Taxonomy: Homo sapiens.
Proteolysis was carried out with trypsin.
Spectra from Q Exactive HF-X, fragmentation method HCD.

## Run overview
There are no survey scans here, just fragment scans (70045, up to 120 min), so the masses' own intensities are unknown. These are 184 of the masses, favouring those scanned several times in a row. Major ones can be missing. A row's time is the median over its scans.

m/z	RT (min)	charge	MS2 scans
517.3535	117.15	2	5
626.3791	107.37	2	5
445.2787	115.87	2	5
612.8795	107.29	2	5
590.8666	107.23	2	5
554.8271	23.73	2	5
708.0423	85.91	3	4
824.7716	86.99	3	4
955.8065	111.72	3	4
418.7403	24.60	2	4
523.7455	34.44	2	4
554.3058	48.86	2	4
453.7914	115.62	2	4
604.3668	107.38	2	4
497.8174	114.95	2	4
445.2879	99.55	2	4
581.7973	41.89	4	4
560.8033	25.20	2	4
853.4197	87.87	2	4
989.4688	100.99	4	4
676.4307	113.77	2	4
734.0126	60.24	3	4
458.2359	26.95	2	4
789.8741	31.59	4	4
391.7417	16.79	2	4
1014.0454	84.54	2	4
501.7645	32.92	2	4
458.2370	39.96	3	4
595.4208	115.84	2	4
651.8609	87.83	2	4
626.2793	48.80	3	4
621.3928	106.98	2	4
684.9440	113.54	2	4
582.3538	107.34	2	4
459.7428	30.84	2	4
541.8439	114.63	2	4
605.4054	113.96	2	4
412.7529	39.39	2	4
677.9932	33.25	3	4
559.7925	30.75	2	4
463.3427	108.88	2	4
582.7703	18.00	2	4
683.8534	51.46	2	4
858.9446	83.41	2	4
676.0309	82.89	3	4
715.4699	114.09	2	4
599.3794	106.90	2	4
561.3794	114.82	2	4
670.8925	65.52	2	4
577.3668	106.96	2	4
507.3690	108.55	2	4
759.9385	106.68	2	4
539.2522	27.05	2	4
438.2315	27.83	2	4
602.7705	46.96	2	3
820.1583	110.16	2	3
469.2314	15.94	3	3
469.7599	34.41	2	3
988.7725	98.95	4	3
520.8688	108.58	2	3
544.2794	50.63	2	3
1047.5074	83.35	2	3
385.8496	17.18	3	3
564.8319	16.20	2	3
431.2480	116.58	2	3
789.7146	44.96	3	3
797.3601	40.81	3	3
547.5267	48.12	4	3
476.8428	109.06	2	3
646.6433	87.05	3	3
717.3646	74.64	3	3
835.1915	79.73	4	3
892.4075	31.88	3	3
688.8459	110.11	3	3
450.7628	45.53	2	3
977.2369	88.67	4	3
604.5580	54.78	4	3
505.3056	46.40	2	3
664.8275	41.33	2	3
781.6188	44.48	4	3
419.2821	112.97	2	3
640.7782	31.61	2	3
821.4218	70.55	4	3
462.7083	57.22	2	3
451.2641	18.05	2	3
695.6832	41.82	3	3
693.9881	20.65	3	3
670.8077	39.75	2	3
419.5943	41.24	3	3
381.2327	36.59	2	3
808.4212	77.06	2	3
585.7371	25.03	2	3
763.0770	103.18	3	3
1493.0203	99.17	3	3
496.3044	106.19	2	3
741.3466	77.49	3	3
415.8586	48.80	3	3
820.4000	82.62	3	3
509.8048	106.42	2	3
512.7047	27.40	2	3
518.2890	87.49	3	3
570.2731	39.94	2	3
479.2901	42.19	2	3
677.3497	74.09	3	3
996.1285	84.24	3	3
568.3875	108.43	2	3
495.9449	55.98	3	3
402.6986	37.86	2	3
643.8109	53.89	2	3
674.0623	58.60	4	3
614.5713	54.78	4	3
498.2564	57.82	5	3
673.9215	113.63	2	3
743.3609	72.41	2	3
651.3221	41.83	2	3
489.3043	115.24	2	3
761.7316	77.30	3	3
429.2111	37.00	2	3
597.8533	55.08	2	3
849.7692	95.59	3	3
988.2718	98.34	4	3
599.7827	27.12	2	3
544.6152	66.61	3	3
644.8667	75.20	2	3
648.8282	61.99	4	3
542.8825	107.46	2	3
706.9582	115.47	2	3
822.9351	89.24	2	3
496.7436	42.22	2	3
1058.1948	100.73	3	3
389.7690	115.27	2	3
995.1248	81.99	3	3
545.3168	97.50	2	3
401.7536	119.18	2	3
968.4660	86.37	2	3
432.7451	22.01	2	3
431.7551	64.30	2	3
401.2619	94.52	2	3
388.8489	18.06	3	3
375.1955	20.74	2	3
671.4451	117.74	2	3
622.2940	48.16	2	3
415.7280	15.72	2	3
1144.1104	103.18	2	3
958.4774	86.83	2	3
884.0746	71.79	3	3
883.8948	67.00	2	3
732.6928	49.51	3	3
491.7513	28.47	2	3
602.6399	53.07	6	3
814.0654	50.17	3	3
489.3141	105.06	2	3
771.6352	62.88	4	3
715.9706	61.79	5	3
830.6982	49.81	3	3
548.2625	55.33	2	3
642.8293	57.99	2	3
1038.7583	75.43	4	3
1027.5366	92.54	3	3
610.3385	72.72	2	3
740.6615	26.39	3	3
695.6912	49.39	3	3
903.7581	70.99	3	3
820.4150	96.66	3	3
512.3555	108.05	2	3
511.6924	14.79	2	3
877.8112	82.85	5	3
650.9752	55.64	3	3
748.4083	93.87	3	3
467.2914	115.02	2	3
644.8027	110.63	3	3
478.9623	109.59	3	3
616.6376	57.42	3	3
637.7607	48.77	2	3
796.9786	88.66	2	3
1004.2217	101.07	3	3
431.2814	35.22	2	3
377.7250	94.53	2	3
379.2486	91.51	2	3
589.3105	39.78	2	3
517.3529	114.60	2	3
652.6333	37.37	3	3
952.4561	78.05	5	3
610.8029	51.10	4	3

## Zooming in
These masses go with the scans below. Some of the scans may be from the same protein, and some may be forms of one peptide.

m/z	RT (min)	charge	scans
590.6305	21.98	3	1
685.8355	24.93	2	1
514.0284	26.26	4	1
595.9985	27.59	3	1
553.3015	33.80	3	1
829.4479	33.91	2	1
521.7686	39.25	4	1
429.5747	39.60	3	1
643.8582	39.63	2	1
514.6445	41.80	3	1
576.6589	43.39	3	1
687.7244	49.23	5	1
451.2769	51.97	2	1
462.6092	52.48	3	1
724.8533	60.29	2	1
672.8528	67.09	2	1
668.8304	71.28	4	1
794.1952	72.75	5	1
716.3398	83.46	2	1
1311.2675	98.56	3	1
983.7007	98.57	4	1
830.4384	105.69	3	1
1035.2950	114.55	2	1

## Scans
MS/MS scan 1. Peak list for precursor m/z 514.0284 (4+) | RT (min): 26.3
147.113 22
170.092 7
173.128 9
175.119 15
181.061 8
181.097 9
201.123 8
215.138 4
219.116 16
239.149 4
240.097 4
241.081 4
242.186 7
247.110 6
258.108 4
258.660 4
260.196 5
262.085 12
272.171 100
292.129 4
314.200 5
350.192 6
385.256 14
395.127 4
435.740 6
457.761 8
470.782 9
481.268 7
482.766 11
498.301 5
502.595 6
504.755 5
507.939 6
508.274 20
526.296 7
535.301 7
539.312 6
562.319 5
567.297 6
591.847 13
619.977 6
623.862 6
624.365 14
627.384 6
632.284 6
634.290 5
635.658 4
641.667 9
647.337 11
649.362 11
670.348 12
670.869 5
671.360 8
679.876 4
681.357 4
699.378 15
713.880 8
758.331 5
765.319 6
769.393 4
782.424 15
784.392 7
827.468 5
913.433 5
Peak annotations: 147.113 y1 | 260.196 y2 | 562.319 y5 | 699.378 y6 | 350.192 y6²⁺ | 827.468 y7 | 470.782 y8²⁺ | 535.301 y9²⁺ | 591.847 y10²⁺ | 649.362 y11²⁺ | 713.880 y12²⁺ | 647.337 y16³⁺ | 242.186 b2 | 526.296 y9-H2O²⁺ | 769.393 y13-NH3²⁺
Candidate: IKQEQEDLELKHNSTLK (very high, 99%)

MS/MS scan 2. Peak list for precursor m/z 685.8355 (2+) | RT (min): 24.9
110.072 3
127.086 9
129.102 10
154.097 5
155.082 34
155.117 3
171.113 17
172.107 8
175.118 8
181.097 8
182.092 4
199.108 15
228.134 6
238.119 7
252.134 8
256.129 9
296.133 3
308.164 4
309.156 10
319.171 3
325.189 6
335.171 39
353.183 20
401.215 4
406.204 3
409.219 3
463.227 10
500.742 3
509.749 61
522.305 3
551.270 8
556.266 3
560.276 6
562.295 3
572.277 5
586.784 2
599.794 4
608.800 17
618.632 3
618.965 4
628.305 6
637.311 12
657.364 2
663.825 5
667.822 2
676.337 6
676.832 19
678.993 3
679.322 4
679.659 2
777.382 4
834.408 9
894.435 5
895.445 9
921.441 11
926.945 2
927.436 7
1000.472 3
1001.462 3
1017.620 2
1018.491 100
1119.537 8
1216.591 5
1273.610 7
Peak annotations: 175.118 y1 | 319.171 y3 | 406.204 y4 | 463.227 y5 | 562.295 y6 | 676.337 y7 | 777.382 y8 | 834.408 y9 | 921.441 y10 | 1018.491 y11 | 509.749 y11²⁺ | 1119.537 y12 | 560.276 y12²⁺ | 1216.591 y13 | 608.800 y13²⁺ | 1273.610 y14 | 637.311 y14²⁺ | 155.082 b2 | 252.134 b3 | 353.183 b4 | 1000.472 y11-H2O | 1001.462 y11-NH3 | 500.742 y11-H2O²⁺ | 551.270 y12-H2O²⁺ | 599.794 y13-H2O²⁺ | 628.305 y14-H2O²⁺ | 335.171 b4-H2O | 127.086 a2 | 325.189 a4 | 676.832 precursor-H2O²⁺ | 171.113 int. PT-CO | 181.097 int. PT-H2O | 199.108 int. PT | 238.119 int. GPT-H2O | 256.129 int. GPT
Candidate: PGPTPSGTNVGSSGR (very high, 99%)

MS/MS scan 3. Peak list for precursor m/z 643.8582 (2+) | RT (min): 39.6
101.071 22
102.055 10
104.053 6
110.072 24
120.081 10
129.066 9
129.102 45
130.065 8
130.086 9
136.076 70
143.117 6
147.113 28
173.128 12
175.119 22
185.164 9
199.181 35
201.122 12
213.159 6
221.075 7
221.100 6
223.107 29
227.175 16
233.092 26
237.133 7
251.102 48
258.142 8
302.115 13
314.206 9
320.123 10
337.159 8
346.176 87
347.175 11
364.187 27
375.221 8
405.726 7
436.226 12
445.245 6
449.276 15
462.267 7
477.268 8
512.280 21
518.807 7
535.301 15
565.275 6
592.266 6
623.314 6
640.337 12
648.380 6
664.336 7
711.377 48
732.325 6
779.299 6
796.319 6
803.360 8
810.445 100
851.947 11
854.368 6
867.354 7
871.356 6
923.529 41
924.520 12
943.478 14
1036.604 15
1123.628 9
Peak annotations: 147.113 y1 | 375.221 y3 | 512.280 y4 | 640.337 y5 | 711.377 y6 | 810.445 y7 | 405.726 y7²⁺ | 923.529 y8 | 462.267 y8²⁺ | 1036.604 y9 | 518.807 y9²⁺ | 1123.628 y10 | 251.102 b2 | 364.187 b3 | 477.268 b4 | 129.102 y1-H2O | 130.086 y1-NH3 | 258.142 y2-H2O | 623.314 y5-NH3 | 233.092 b2-H2O | 346.176 b3-H2O | 223.107 a2 | 449.276 a4 | 173.128 int. SL-CO | 185.164 int. IV-CO | 199.181 int. LI-CO | 201.122 int. SL | 213.159 int. IV | 227.175 int. LI | 237.133 int. HV | 314.206 int. SLI | 337.159 int. AQH | 436.226 int. VAQH | 101.071 Imm-Q | 102.055 Imm-E | 110.072 Imm-H | 136.076 Imm-Y
Candidate: YSLIVAQHVEK (very high, 99%)

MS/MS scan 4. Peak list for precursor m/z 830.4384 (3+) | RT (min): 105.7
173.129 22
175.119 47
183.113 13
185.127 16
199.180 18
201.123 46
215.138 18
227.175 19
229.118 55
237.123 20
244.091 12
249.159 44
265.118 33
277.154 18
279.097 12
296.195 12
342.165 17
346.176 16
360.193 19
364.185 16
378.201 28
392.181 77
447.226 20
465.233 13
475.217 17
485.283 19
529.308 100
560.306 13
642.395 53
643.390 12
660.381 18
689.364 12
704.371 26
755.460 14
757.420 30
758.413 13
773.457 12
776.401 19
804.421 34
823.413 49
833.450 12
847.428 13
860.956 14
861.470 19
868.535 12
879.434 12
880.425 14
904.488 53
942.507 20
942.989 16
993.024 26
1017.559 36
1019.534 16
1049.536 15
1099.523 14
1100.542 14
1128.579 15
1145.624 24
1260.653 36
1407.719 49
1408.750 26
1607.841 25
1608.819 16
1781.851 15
Peak annotations: 175.119 y1 | 529.308 y4 | 642.395 y5 | 757.420 y6 | 904.488 y7 | 1017.559 y8 | 1145.624 y9 | 1260.653 y10 | 1407.719 y11 | 704.371 y11²⁺ | 1607.841 y13 | 804.421 y13²⁺ | 860.956 y14²⁺ | 942.507 y15²⁺ | 993.024 y16²⁺ | 229.118 b2 | 392.181 b3 | 201.123 a2 | 364.185 a3 | 215.138 int. IT | 237.123 int. TY-CO | 244.091 int. DQ | 249.159 int. YI-CO | 265.118 int. TY | 277.154 int. YI | 279.097 int. DY | 360.193 int. YIT-H2O | 378.201 int. YIT | 465.233 int. TYLS
Candidate: LDYITYLSIFDQLFDIPKER (very high, 99%)

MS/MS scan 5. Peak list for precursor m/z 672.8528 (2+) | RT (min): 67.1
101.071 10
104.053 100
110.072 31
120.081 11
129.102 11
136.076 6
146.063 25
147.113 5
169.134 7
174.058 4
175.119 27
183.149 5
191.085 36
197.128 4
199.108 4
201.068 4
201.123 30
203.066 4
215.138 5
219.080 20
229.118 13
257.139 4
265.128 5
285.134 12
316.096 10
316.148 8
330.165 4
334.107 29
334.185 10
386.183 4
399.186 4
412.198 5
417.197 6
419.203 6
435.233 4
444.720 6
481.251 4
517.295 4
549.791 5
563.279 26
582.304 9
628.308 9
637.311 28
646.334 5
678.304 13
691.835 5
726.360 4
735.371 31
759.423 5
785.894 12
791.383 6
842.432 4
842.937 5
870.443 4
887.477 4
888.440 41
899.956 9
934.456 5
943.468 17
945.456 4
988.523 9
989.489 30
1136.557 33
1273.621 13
Peak annotations: 147.113 y1 | 517.295 y4 | 646.334 y5 | 759.423 y6 | 887.477 y7 | 988.523 y8 | 229.118 b2 | 129.102 y1-H2O | 870.443 y7-NH3 | 435.233 y7-H2O²⁺ | 549.791 y9-H2O²⁺ | 201.123 a2 | 101.071 Imm-Q
Candidate: DLQTQLEELQK (high, 90%)
Looks chimeric with: MSDLTPVHFTPLDSSVDR [z=3] - 175.119 y1 | 219.080 b2 | 334.107 b3 | 563.279 y5 | 678.304 y6 | 791.383 y7 | 888.440 y8 | 989.489 y9 | 1136.557 y10

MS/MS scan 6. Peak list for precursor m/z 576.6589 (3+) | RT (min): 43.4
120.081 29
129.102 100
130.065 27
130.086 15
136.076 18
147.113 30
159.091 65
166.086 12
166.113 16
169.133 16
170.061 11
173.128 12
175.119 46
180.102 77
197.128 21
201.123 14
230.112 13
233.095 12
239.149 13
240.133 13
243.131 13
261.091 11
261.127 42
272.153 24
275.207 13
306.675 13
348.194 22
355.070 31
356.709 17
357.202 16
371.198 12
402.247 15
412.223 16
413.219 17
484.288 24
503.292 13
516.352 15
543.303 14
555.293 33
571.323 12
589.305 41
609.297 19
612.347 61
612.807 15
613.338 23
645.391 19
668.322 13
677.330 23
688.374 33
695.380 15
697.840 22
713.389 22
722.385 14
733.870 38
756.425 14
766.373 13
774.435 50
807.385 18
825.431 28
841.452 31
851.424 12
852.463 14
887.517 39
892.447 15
Peak annotations: 147.113 y1 | 275.207 y2 | 516.352 y4 | 645.391 y5 | 774.435 y6 | 887.517 y7 | 371.198 b3 | 484.288 b4 | 612.347 b5 | 306.675 b5²⁺ | 713.389 b6 | 357.202 b6²⁺ | 841.452 b7 | 129.102 y1-H2O | 130.086 y1-NH3 | 756.425 y6-H2O | 239.149 b2-NH3 | 120.081 b2-NH3²⁺ | 695.380 b6-H2O | 348.194 b6-H2O²⁺ | 412.223 b7-H2O²⁺
Candidate: VRDLQTQLEELQKK (very high, 99%)

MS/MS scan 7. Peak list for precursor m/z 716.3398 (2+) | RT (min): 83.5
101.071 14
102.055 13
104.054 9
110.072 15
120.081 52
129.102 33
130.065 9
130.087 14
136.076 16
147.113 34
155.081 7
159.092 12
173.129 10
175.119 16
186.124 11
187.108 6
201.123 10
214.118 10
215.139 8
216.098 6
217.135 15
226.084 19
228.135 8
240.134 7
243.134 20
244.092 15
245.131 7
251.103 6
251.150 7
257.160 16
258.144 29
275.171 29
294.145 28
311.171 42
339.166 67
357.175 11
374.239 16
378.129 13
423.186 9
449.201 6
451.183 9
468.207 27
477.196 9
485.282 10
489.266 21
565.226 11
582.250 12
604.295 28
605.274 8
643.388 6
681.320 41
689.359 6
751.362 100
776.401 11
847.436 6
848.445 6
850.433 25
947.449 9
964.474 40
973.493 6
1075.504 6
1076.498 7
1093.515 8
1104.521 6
Peak annotations: 147.113 y1 | 275.171 y2 | 374.239 y3 | 489.266 y4 | 604.295 y5 | 751.362 y6 | 850.433 y7 | 964.474 y8 | 1093.515 y9 | 226.084 b2 | 339.166 b3 | 468.207 b4 | 582.250 b5 | 681.320 b6 | 129.102 y1-H2O | 130.087 y1-NH3 | 257.160 y2-H2O | 258.144 y2-NH3 | 947.449 y8-NH3 | 1075.504 y9-H2O | 1076.498 y9-NH3 | 451.183 b4-NH3 | 565.226 b5-NH3 | 311.171 a3 | 186.124 int. NV-CO | 214.118 int. NV | 215.139 int. LE-CO | 216.098 int. EN-CO | 228.135 int. NL | 243.134 int. LE | 244.092 int. EN | 357.175 int. NLE | 378.129 int. FDD | 477.196 int. VFDD | 101.071 Imm-Q | 102.055 Imm-E | 120.081 Imm-F
Candidate: [Gln->pyro-Glu]-QNLENVFDDVQK (very high, 99%)

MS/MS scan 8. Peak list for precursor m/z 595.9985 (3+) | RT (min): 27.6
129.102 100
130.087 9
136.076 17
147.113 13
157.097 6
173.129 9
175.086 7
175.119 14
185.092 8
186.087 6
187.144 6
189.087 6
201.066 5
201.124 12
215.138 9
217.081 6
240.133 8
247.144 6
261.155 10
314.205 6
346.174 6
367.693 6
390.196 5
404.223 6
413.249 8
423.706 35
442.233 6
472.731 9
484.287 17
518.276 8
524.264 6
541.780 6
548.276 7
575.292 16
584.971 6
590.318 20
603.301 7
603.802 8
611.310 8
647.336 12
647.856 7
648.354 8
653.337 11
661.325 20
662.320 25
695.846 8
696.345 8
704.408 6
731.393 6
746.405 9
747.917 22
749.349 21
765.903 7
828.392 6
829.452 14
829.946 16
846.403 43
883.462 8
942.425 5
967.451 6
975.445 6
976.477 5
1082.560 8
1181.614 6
Peak annotations: 147.113 y1 | 261.155 y3 | 390.196 y4 | 647.336 y6 | 746.405 y7 | 883.462 y8 | 442.233 y8²⁺ | 1082.560 y10 | 541.780 y10²⁺ | 1181.614 y11 | 647.856 y12²⁺ | 704.408 y13²⁺ | 747.917 y14²⁺ | 829.452 y15²⁺ | 129.102 y1-H2O | 130.087 y1-NH3 | 590.318 precursor-NH3³⁺ | 314.205 int. SLI | 136.076 Imm-Y | 648.354 y12²⁺ 13C | 829.946 y15²⁺ 13C
Candidate: KYSLIVAQHVEKEGGK (very high, 99%)

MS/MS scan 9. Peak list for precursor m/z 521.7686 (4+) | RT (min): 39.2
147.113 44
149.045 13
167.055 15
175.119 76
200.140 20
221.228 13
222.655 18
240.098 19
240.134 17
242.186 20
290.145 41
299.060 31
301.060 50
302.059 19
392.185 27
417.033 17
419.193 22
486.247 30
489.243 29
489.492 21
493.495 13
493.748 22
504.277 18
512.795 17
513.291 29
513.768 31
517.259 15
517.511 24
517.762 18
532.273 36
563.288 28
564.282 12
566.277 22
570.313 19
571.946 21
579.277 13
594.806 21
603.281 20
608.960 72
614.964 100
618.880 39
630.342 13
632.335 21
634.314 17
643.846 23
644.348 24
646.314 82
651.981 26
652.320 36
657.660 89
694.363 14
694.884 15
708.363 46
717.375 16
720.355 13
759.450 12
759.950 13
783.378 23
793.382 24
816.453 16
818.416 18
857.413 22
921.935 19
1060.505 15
Peak annotations: 175.119 y1 | 290.145 y2 | 419.193 y3 | 532.273 y4 | 646.314 y5 | 783.378 y6 | 392.185 y6²⁺ | 486.247 y11³⁺ | 793.382 y12²⁺ | 857.413 y13²⁺ | 571.946 y13³⁺ | 921.935 y14²⁺ | 614.964 y14³⁺ | 657.660 y15³⁺ | 493.495 y15⁴⁺ | 242.186 b2 | 594.806 b9²⁺ | 720.355 y11-NH3²⁺ | 517.259 precursor-H2O⁴⁺ | 517.511 precursor-NH3⁴⁺ | 493.748 y15⁴⁺ 13C | 517.762 precursor-NH3⁴⁺ 13C
Candidate: LKEQEFREQIHNLEDR (very high, 99%)

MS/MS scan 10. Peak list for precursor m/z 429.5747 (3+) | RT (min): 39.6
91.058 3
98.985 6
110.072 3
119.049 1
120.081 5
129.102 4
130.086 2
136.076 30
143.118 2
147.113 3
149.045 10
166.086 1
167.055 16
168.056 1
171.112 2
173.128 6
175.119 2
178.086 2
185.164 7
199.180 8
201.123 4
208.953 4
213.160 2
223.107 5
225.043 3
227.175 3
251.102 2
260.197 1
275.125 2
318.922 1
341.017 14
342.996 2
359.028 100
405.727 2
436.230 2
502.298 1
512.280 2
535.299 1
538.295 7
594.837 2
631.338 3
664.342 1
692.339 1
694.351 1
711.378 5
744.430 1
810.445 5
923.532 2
Same neutral mass as scan 3, at another charge and at about the same time. The peaks in common include that scan's b2, y1, y4, y6, y7, y7²⁺ and y8.
Peak annotations: 147.113 y1 | 512.280 y4 | 711.378 y6 | 810.445 y7 | 405.727 y7²⁺ | 923.532 y8 | 251.102 b2 | 129.102 y1-H2O | 130.086 y1-NH3 | 694.351 y6-NH3 | 223.107 a2 | 436.230 int. VAQH | 110.072 Imm-H | 136.076 Imm-Y
Candidate: YSLIVAQHVEK (very high, 99%)

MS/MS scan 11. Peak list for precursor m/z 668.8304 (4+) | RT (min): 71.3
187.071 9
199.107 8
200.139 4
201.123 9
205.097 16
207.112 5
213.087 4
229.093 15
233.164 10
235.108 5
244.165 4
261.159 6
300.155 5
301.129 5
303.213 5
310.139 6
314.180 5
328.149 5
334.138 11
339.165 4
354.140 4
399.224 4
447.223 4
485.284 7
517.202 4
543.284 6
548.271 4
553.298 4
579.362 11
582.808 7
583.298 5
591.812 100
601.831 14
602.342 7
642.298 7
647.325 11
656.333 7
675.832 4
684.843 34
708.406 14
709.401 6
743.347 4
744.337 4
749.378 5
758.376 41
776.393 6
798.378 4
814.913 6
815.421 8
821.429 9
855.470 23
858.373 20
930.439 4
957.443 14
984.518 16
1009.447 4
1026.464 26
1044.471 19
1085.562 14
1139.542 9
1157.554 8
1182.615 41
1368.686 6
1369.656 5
Peak annotations: 303.213 y2 | 579.362 y4 | 708.406 y5 | 855.470 y6 | 984.518 y7 | 1085.562 y8 | 543.284 y8²⁺ | 1182.615 y9 | 591.812 y9²⁺ | 656.333 y10²⁺ | 1368.686 y11 | 684.843 y11²⁺ | 758.376 y12²⁺ | 814.913 y13²⁺ | 229.093 b3 | 642.298 b6 | 743.347 b7 | 858.373 b8 | 957.443 b9 | 1044.471 b10 | 1157.554 b11 | 200.139 y3-NH3²⁺ | 582.808 y9-H2O²⁺ | 583.298 y9-NH3²⁺ | 647.325 y10-H2O²⁺ | 675.832 y11-H2O²⁺ | 749.378 y12-H2O²⁺ | 1026.464 b10-H2O | 1139.542 b11-H2O | 187.071 int. GE | 199.107 int. PT | 201.123 int. SL | 205.097 int. FG | 233.164 int. LF-CO | 261.159 int. LF | 301.129 int. YH | 310.139 int. EPT-H2O | 328.149 int. EPT | 334.138 int. FGE | 354.140 int. HTD | 447.223 int. LFGE | 517.202 int. YHTD | 815.421 y13²⁺ 13C
Candidate: GGNLYHTDVSLFGEPTEFEYLRK (very high, 99%)

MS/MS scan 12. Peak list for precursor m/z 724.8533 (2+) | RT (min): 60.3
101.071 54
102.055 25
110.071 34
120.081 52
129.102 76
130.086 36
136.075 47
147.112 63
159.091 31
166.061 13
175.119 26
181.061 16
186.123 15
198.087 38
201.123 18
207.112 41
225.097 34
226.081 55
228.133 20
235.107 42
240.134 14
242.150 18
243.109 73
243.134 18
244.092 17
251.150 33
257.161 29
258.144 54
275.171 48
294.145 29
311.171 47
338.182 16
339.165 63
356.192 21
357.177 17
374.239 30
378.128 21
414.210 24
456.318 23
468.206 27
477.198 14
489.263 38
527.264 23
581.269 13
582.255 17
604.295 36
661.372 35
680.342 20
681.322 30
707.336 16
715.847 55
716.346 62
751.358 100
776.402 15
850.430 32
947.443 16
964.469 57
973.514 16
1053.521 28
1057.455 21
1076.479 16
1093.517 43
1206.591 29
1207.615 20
Compared with scan 7, the neutral mass is about 17.03 Da heavier. Recurring here: scan 7's y2, y3, y4, y5, y6, y7, y8 and y9. Moved by the same mass: that scan's b2 to 243.109, b3 to 356.192.
Peak annotations: 147.112 y1 | 275.171 y2 | 374.239 y3 | 489.263 y4 | 604.295 y5 | 751.358 y6 | 850.430 y7 | 964.469 y8 | 1093.517 y9 | 1206.591 y10 | 243.109 b2 | 356.192 b3 | 129.102 y1-H2O | 130.086 y1-NH3 | 257.161 y2-H2O | 258.144 y2-NH3 | 947.443 y8-NH3 | 1076.479 y9-NH3 | 225.097 b2-H2O | 226.081 b2-NH3 | 338.182 b3-H2O | 339.165 b3-NH3 | 468.206 b4-NH3 | 581.269 b5-H2O | 582.255 b5-NH3 | 680.342 b6-H2O | 681.322 b6-NH3 | 1057.455 b9-H2O | 101.071 a1 | 715.847 precursor-H2O²⁺ | 716.346 precursor-NH3²⁺ | 228.133 int. NL | 243.134 int. LE | 244.092 int. EN | 357.177 int. NLE | 378.128 int. FDD | 477.198 int. VFDD | 102.055 Imm-E | 120.081 Imm-F
Candidate: QNLENVFDDVQK (very high, 99%)

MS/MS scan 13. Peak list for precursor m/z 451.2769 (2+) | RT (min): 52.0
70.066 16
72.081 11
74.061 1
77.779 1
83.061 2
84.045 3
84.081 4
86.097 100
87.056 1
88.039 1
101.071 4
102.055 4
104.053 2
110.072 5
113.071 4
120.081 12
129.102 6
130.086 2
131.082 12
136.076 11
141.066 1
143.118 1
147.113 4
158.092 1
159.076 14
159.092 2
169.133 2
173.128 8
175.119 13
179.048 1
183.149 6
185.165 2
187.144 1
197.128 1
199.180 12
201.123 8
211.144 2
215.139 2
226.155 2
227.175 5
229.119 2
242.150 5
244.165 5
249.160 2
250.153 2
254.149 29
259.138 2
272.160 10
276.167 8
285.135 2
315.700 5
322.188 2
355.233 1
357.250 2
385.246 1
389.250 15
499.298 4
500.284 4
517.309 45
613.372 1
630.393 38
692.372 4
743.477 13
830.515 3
Peak annotations: 175.119 y1 | 276.167 y2 | 389.250 y3 | 517.309 y4 | 630.393 y5 | 315.700 y5²⁺ | 743.477 y6 | 830.515 y7 | 159.076 b2 | 272.160 b3 | 385.246 b4 | 158.092 y1-NH3 | 259.138 y2-NH3 | 499.298 y4-H2O | 500.284 y4-NH3 | 250.153 y4-H2O²⁺ | 613.372 y5-NH3 | 141.066 b2-H2O | 254.149 b3-H2O | 131.082 a2 | 244.165 a3 | 357.250 a4 | 173.128 int. SL-CO | 187.144 int. LT-CO | 197.128 int. LT-H2O | 199.180 int. LL-CO | 201.123 int. SL | 215.139 int. LT | 227.175 int. LL | 242.150 int. LQ | 355.233 int. LLQ | 74.061 Imm-T | 84.045 Imm-Q-NH3 | 86.097 Imm-L/I | 101.071 Imm-Q
Candidate: ASLLQLTR (very high, 99%)

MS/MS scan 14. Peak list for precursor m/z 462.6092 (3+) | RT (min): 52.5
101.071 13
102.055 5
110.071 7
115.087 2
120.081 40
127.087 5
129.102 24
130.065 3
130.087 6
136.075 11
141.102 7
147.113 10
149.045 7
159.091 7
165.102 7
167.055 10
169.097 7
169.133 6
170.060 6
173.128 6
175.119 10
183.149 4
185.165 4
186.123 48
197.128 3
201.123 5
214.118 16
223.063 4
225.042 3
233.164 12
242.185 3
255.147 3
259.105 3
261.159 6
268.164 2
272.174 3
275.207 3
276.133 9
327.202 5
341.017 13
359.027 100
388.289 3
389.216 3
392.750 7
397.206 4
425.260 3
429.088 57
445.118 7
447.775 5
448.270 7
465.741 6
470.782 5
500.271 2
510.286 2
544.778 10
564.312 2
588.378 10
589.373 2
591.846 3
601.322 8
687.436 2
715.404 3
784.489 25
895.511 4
Peak annotations: 147.113 y1 | 275.207 y2 | 388.289 y3 | 687.436 y6 | 784.489 y7 | 392.750 y7²⁺ | 214.118 b2 | 327.202 b3 | 129.102 y1-H2O | 130.087 y1-NH3 | 447.775 y8-H2O²⁺ | 186.123 a2 | 268.164 int. PVA | 389.216 int. IFQ | 397.206 int. PVAE | 101.071 Imm-Q | 102.055 Imm-E | 120.081 Imm-F
Candidate: NVIFQPVAELKK (very high, 99%)

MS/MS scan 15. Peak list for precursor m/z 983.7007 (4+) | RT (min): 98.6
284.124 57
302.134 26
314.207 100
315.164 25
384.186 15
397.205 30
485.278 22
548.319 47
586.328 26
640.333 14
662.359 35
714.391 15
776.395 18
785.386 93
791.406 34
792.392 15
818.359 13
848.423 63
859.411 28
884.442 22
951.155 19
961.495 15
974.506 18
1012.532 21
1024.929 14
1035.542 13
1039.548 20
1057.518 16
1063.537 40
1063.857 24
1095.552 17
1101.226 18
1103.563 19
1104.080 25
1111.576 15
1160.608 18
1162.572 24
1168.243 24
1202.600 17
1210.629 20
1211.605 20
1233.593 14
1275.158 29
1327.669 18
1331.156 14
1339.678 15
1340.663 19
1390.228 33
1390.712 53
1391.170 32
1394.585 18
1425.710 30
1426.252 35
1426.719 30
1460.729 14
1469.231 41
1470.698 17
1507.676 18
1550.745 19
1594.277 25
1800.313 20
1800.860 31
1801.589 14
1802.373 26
Peak annotations: 548.319 y4 | 662.359 y5 | 791.406 y6 | 848.423 y7 | 961.495 y8 | 302.134 b3 | 284.124 b3-H2O | 397.205 b4-H2O | 1024.929 b18-NH3²⁺
Candidate: [Acetyl]-ATSLGSNTYNRQNWEDADFPILCQTCLGENPYIR (low, 60%)

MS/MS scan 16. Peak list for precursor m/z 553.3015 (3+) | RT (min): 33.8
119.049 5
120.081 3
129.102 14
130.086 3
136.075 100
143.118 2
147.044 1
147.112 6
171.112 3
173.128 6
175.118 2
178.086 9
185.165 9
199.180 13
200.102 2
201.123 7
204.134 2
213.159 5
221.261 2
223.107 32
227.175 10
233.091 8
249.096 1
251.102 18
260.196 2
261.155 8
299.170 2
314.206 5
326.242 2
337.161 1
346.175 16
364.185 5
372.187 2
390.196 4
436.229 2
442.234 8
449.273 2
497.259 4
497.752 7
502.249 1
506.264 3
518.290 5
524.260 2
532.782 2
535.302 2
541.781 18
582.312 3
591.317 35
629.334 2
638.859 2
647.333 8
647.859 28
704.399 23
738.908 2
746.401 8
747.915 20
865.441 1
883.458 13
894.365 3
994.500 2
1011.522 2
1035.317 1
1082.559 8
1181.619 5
Relative to scan 8, the neutral mass is about 128.09 Da lighter. Recurring here: scan 8's y8, y8²⁺, y10, y10²⁺, y11, y12²⁺, y13²⁺ and y14²⁺.
Peak annotations: 147.112 y1 | 204.134 y2 | 261.155 y3 | 390.196 y4 | 518.290 y5 | 647.333 y6 | 746.401 y7 | 883.458 y8 | 442.234 y8²⁺ | 1011.522 y9 | 506.264 y9²⁺ | 1082.559 y10 | 541.781 y10²⁺ | 1181.619 y11 | 591.317 y11²⁺ | 647.859 y12²⁺ | 704.399 y13²⁺ | 747.915 y14²⁺ | 251.102 b2 | 364.185 b3 | 129.102 y1-H2O | 130.086 y1-NH3 | 372.187 y4-H2O | 865.441 y8-H2O | 994.500 y9-NH3 | 497.259 y9-H2O²⁺ | 497.752 y9-NH3²⁺ | 532.782 y10-H2O²⁺ | 582.312 y11-H2O²⁺ | 638.859 y12-H2O²⁺ | 738.908 y14-H2O²⁺ | 233.091 b2-H2O | 346.175 b3-H2O | 223.107 a2 | 143.118 int. VA-CO | 171.112 int. VA | 173.128 int. SL-CO | 185.165 int. IV-CO | 199.180 int. LI-CO | 200.102 int. AQ | 201.123 int. SL | 213.159 int. IV | 227.175 int. LI | 299.170 int. VAQ | 314.206 int. SLI | 326.242 int. LIV | 337.161 int. AQH | 436.229 int. VAQH | 136.075 Imm-Y
Candidate: YSLIVAQHVEKEGGK (very high, 99%)

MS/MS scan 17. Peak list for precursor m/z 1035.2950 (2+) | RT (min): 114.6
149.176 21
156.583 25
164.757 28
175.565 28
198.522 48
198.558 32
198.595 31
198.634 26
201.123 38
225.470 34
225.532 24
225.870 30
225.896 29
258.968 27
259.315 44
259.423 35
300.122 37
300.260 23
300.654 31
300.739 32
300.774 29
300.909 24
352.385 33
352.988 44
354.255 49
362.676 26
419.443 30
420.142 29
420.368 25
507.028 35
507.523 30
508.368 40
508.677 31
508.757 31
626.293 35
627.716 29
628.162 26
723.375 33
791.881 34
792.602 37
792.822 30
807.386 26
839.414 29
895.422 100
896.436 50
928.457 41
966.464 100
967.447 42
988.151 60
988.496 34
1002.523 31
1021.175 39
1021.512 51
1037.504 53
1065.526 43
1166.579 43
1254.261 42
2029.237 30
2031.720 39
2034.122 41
Peak annotations: no assignments
Candidate: no reliable match

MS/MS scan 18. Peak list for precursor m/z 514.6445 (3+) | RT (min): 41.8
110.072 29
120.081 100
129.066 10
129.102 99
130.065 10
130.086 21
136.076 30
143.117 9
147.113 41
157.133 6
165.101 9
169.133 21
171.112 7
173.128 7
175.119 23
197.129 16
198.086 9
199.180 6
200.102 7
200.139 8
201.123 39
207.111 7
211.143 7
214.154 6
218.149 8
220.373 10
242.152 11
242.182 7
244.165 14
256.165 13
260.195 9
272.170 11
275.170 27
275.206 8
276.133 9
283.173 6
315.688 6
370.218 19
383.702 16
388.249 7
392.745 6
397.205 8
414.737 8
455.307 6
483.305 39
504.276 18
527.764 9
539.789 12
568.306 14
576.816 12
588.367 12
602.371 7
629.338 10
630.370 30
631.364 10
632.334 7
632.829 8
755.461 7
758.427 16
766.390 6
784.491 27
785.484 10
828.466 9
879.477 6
Relative to scan 14, this peptide measures about 156.11 Da heavier. Shared peaks include scan 14's y1, y2, y7 and y7²⁺. Shifted by that mass: scan 14's b2 to 370.218 (b3 here), b3 to 483.305 (b4 here).
Peak annotations: 147.113 y1 | 275.206 y2 | 588.367 y5 | 784.491 y7 | 392.745 y7²⁺ | 370.218 b3 | 483.305 b4 | 242.152 b4²⁺ | 630.370 b5 | 315.688 b5²⁺ | 758.427 b6 | 129.102 y1-H2O | 130.086 y1-NH3 | 455.307 a4 | 602.371 a5 | 397.205 int. PVAE | 120.081 Imm-F
Candidate: RNVIFQPVAELKK (very high, 99%)

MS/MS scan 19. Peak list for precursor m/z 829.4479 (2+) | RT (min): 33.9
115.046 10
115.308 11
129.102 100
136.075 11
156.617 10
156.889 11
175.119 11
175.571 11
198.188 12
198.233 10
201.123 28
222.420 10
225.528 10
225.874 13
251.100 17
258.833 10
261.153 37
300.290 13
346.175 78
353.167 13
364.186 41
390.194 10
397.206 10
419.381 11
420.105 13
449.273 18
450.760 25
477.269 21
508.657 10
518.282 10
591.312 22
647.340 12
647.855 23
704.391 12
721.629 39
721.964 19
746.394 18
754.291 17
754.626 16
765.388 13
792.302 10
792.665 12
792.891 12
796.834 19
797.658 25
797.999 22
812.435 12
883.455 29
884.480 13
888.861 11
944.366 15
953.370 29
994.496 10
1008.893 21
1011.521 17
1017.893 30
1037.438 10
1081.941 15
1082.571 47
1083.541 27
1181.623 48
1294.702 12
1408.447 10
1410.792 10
The same neutral mass as scan 16, at another charge and at about the same time. Shared peaks include that scan's y7, y8, y9, y10, y11, y11²⁺, y12²⁺ and y13²⁺.
Peak annotations: 261.153 y3 | 390.194 y4 | 518.282 y5 | 647.340 y6 | 746.394 y7 | 883.455 y8 | 1011.521 y9 | 1082.571 y10 | 1181.623 y11 | 591.312 y11²⁺ | 1294.702 y12 | 647.855 y12²⁺ | 704.391 y13²⁺ | 251.100 b2 | 364.186 b3 | 477.269 b4 | 129.102 y1-H2O | 994.496 y9-NH3 | 346.175 b3-H2O | 449.273 a4 | 136.075 Imm-Y
Candidate: YSLIVAQHVEKEGGK (very high, 99%)

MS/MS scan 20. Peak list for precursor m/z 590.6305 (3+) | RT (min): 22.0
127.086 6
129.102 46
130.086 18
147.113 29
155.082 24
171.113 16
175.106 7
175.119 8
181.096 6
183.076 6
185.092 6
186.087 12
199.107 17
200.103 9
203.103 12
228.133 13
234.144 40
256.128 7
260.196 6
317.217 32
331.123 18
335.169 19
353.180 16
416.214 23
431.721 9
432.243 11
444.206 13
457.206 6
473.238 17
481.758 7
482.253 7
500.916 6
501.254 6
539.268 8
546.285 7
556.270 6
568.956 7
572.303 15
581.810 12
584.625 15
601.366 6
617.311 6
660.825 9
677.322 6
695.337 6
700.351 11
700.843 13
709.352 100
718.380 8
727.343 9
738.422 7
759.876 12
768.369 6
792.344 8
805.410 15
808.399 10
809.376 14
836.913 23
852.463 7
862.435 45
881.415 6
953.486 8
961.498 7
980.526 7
Against scan 2, the neutral mass is about 399.21 Da heavier. Recurring here: scan 2's b2 and b4. Shifted by that mass, divided by the ion's charge: that scan's y3 to 718.380 (y7 here), y4 to 805.410 (y8 here), y5 to 862.435 (y9 here), y6 to 961.498 (y10 here), y11²⁺ to 709.352 (y15²⁺ here).
Peak annotations: 147.113 y1 | 234.144 y2 | 718.380 y7 | 805.410 y8 | 862.435 y9 | 431.721 y9²⁺ | 961.498 y10 | 617.311 y13²⁺ | 660.825 y14²⁺ | 709.352 y15²⁺ | 759.876 y16²⁺ | 808.399 y17²⁺ | 539.268 y17³⁺ | 836.913 y18²⁺ | 155.082 b2 | 353.180 b4 | 695.337 b8 | 809.376 b9 | 129.102 y1-H2O | 130.086 y1-NH3 | 700.351 y15-H2O²⁺ | 700.843 y15-NH3²⁺ | 335.169 b4-H2O | 677.322 b8-H2O | 792.344 b9-NH3 | 127.086 a2 | 584.625 precursor-H2O³⁺ | 171.113 int. PT-CO | 181.096 int. PT-H2O | 185.092 int. PS | 199.107 int. PT | 256.128 int. GPT | 457.206 int. PSGTN | 556.270 int. PSGTNV
Candidate: PGPTPSGTNVGSSGRSPSK (very high, 99%)

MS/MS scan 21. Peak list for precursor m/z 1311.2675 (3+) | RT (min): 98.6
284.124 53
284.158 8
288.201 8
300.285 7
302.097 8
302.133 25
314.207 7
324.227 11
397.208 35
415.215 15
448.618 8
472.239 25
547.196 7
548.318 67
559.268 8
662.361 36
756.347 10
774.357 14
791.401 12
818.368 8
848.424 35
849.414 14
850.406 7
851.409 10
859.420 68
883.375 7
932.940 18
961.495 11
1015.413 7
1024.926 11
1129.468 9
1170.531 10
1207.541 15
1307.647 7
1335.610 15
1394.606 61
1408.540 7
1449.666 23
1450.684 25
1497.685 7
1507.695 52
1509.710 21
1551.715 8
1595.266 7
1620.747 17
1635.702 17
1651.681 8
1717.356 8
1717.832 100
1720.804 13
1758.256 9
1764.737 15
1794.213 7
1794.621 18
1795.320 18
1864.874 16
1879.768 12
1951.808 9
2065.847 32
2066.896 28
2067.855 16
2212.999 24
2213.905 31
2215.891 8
Peak annotations: 288.201 y2 | 548.318 y4 | 662.361 y5 | 791.401 y6 | 848.424 y7 | 961.495 y8 | 1509.710 y13 | 302.133 b3 | 415.215 b4 | 472.239 b5 | 559.268 b6 | 774.357 b8 | 1207.541 b11 | 1335.610 b12 | 1449.666 b13 | 818.368 b14²⁺ | 2065.847 b18 | 1635.702 b29²⁺ | 851.409 y15-H2O²⁺ | 284.124 b3-H2O | 397.208 b4-H2O | 756.347 b8-H2O | 1024.926 b18-NH3²⁺ | 302.097 int. DAD | 324.227 int. PIL
Candidate: [Acetyl]-ATSLGSNTYNRQNWEDADFPILCQTCLGENPYIR (high, 90%)

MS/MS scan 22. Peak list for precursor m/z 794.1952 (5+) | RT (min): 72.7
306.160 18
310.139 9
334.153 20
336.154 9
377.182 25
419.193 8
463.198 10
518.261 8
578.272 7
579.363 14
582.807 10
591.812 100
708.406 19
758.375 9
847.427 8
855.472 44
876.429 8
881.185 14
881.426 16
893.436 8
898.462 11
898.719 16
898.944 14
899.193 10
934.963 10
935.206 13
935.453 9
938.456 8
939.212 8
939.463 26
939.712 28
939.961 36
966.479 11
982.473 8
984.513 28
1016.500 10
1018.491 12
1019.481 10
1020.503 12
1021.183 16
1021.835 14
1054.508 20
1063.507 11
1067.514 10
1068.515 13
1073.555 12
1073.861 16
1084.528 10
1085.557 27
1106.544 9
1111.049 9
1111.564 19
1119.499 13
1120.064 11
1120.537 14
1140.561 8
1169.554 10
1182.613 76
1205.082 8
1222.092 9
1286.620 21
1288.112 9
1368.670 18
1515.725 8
Against scan 11, the neutral mass is about 1294.65 Da heavier. Recurring here: scan 11's y5, y6, y7, y8, y9, y9²⁺, y11 and y12²⁺.
Peak annotations: 579.363 y4 | 708.406 y5 | 855.472 y6 | 984.513 y7 | 1085.557 y8 | 1182.613 y9 | 591.812 y9²⁺ | 1368.670 y11 | 1515.725 y12 | 758.375 y12²⁺ | 1084.528 y18²⁺ | 1054.508 y27³⁺ | 1106.544 y29³⁺ | 377.182 b3 | 1068.515 y8-NH3 | 582.807 y9-H2O²⁺ | 336.154 int. YAT | 419.193 int. GTPY
Candidate: NVYATTVGTPYKGGNLYHTDVSLFGEPTEFEYLRK (high, 90%)

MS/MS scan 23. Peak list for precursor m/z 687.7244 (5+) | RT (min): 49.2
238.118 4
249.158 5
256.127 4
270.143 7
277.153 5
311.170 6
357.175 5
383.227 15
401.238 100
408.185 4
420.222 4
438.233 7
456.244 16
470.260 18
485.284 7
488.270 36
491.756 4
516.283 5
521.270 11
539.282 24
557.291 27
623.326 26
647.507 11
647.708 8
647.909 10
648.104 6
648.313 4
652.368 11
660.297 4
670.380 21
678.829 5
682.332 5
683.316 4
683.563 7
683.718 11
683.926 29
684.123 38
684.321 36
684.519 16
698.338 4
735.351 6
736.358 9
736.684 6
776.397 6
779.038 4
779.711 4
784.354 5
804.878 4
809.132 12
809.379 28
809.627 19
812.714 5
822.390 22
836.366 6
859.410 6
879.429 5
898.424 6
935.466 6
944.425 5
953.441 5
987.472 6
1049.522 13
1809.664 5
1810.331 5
Peak annotations: 521.270 y5 | 516.283 y10²⁺ | 698.338 y19³⁺ | 736.358 y20³⁺ | 779.038 y21³⁺ | 812.714 y22³⁺ | 836.366 b7 | 944.425 b15²⁺ | 684.123 precursor-H2O⁵⁺ | 684.321 precursor-NH3⁵⁺ | 684.519 precursor-NH3⁵⁺ 13C
Candidate: SDVNKEYYTQNMEREISNSDGTRPVGM[Oxidation]LGK (high, 90%)

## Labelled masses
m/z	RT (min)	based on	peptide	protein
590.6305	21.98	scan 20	PGPTPSGTNVGSSGRSPSK	SEC61B
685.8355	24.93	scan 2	PGPTPSGTNVGSSGR	SEC61B
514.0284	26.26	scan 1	IKQEQEDLELKHNSTLK	GOLGA4
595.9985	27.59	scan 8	KYSLIVAQHVEKEGGK	GOLGA4
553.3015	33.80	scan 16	YSLIVAQHVEKEGGK	GOLGA4
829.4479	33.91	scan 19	YSLIVAQHVEKEGGK	GOLGA4
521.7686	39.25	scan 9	LKEQEFREQIHNLEDR	GOLGA4
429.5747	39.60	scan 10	YSLIVAQHVEK	GOLGA4
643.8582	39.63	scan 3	YSLIVAQHVEK	GOLGA4
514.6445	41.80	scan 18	RNVIFQPVAELKK	PFKP
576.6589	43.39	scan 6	VRDLQTQLEELQKK	GOLGA4
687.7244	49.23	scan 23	SDVNKEYYTQNMEREISNSDGTRPVGM[Oxidation]LGK	RBM22
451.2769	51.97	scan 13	ASLLQLTR	SPC24
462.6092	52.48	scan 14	NVIFQPVAELKK	PFKP
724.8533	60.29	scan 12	QNLENVFDDVQK	GOLGA4
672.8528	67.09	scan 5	DLQTQLEELQK	GOLGA4
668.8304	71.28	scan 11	GGNLYHTDVSLFGEPTEFEYLRK	GOLGA4
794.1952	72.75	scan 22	NVYATTVGTPYKGGNLYHTDVSLFGEPTEFEYLRK	GOLGA4
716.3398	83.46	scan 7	[Gln->pyro-Glu]-QNLENVFDDVQK	GOLGA4
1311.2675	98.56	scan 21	[Acetyl]-ATSLGSNTYNRQNWEDADFPILCQTCLGENPYIR	RBM22
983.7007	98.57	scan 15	[Acetyl]-ATSLGSNTYNRQNWEDADFPILCQTCLGENPYIR (uncertain)	RBM22, if the peptide is right
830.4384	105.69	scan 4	LDYITYLSIFDQLFDIPKER	SF3A3
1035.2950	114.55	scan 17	unknown	-

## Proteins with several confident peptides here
- Scans 1, 3, 5, 6, 7, 8, 9, 10, 11, 12, 16, 19 and 22: 10 peptides of Golgin subfamily A member 4 (GOLGA4, Q13439). These scans cover residues 1807-1822, 1829-1840, 1979-1995, 2074-2087, 2124-2139 and 2146-2180 of its 2230 residues.
- Scans 2 and 20: 2 peptides of Protein transport protein Sec61 subunit beta (SEC61B, P60468). These scans cover residues 2-20 of its 96 residues.
- Scans 14 and 18: 2 peptides of ATP-dependent 6-phosphofructokinase, platelet type (PFKP, Q01813). These scans cover residues 725-737 of its 784 residues.
- Scans 21 and 23: 2 peptides of Pre-mRNA-splicing factor RBM22 (RBM22, Q9NW64). These scans cover residues 2-35 and 110-139 of its 420 residues. Scan 15 may belong here too.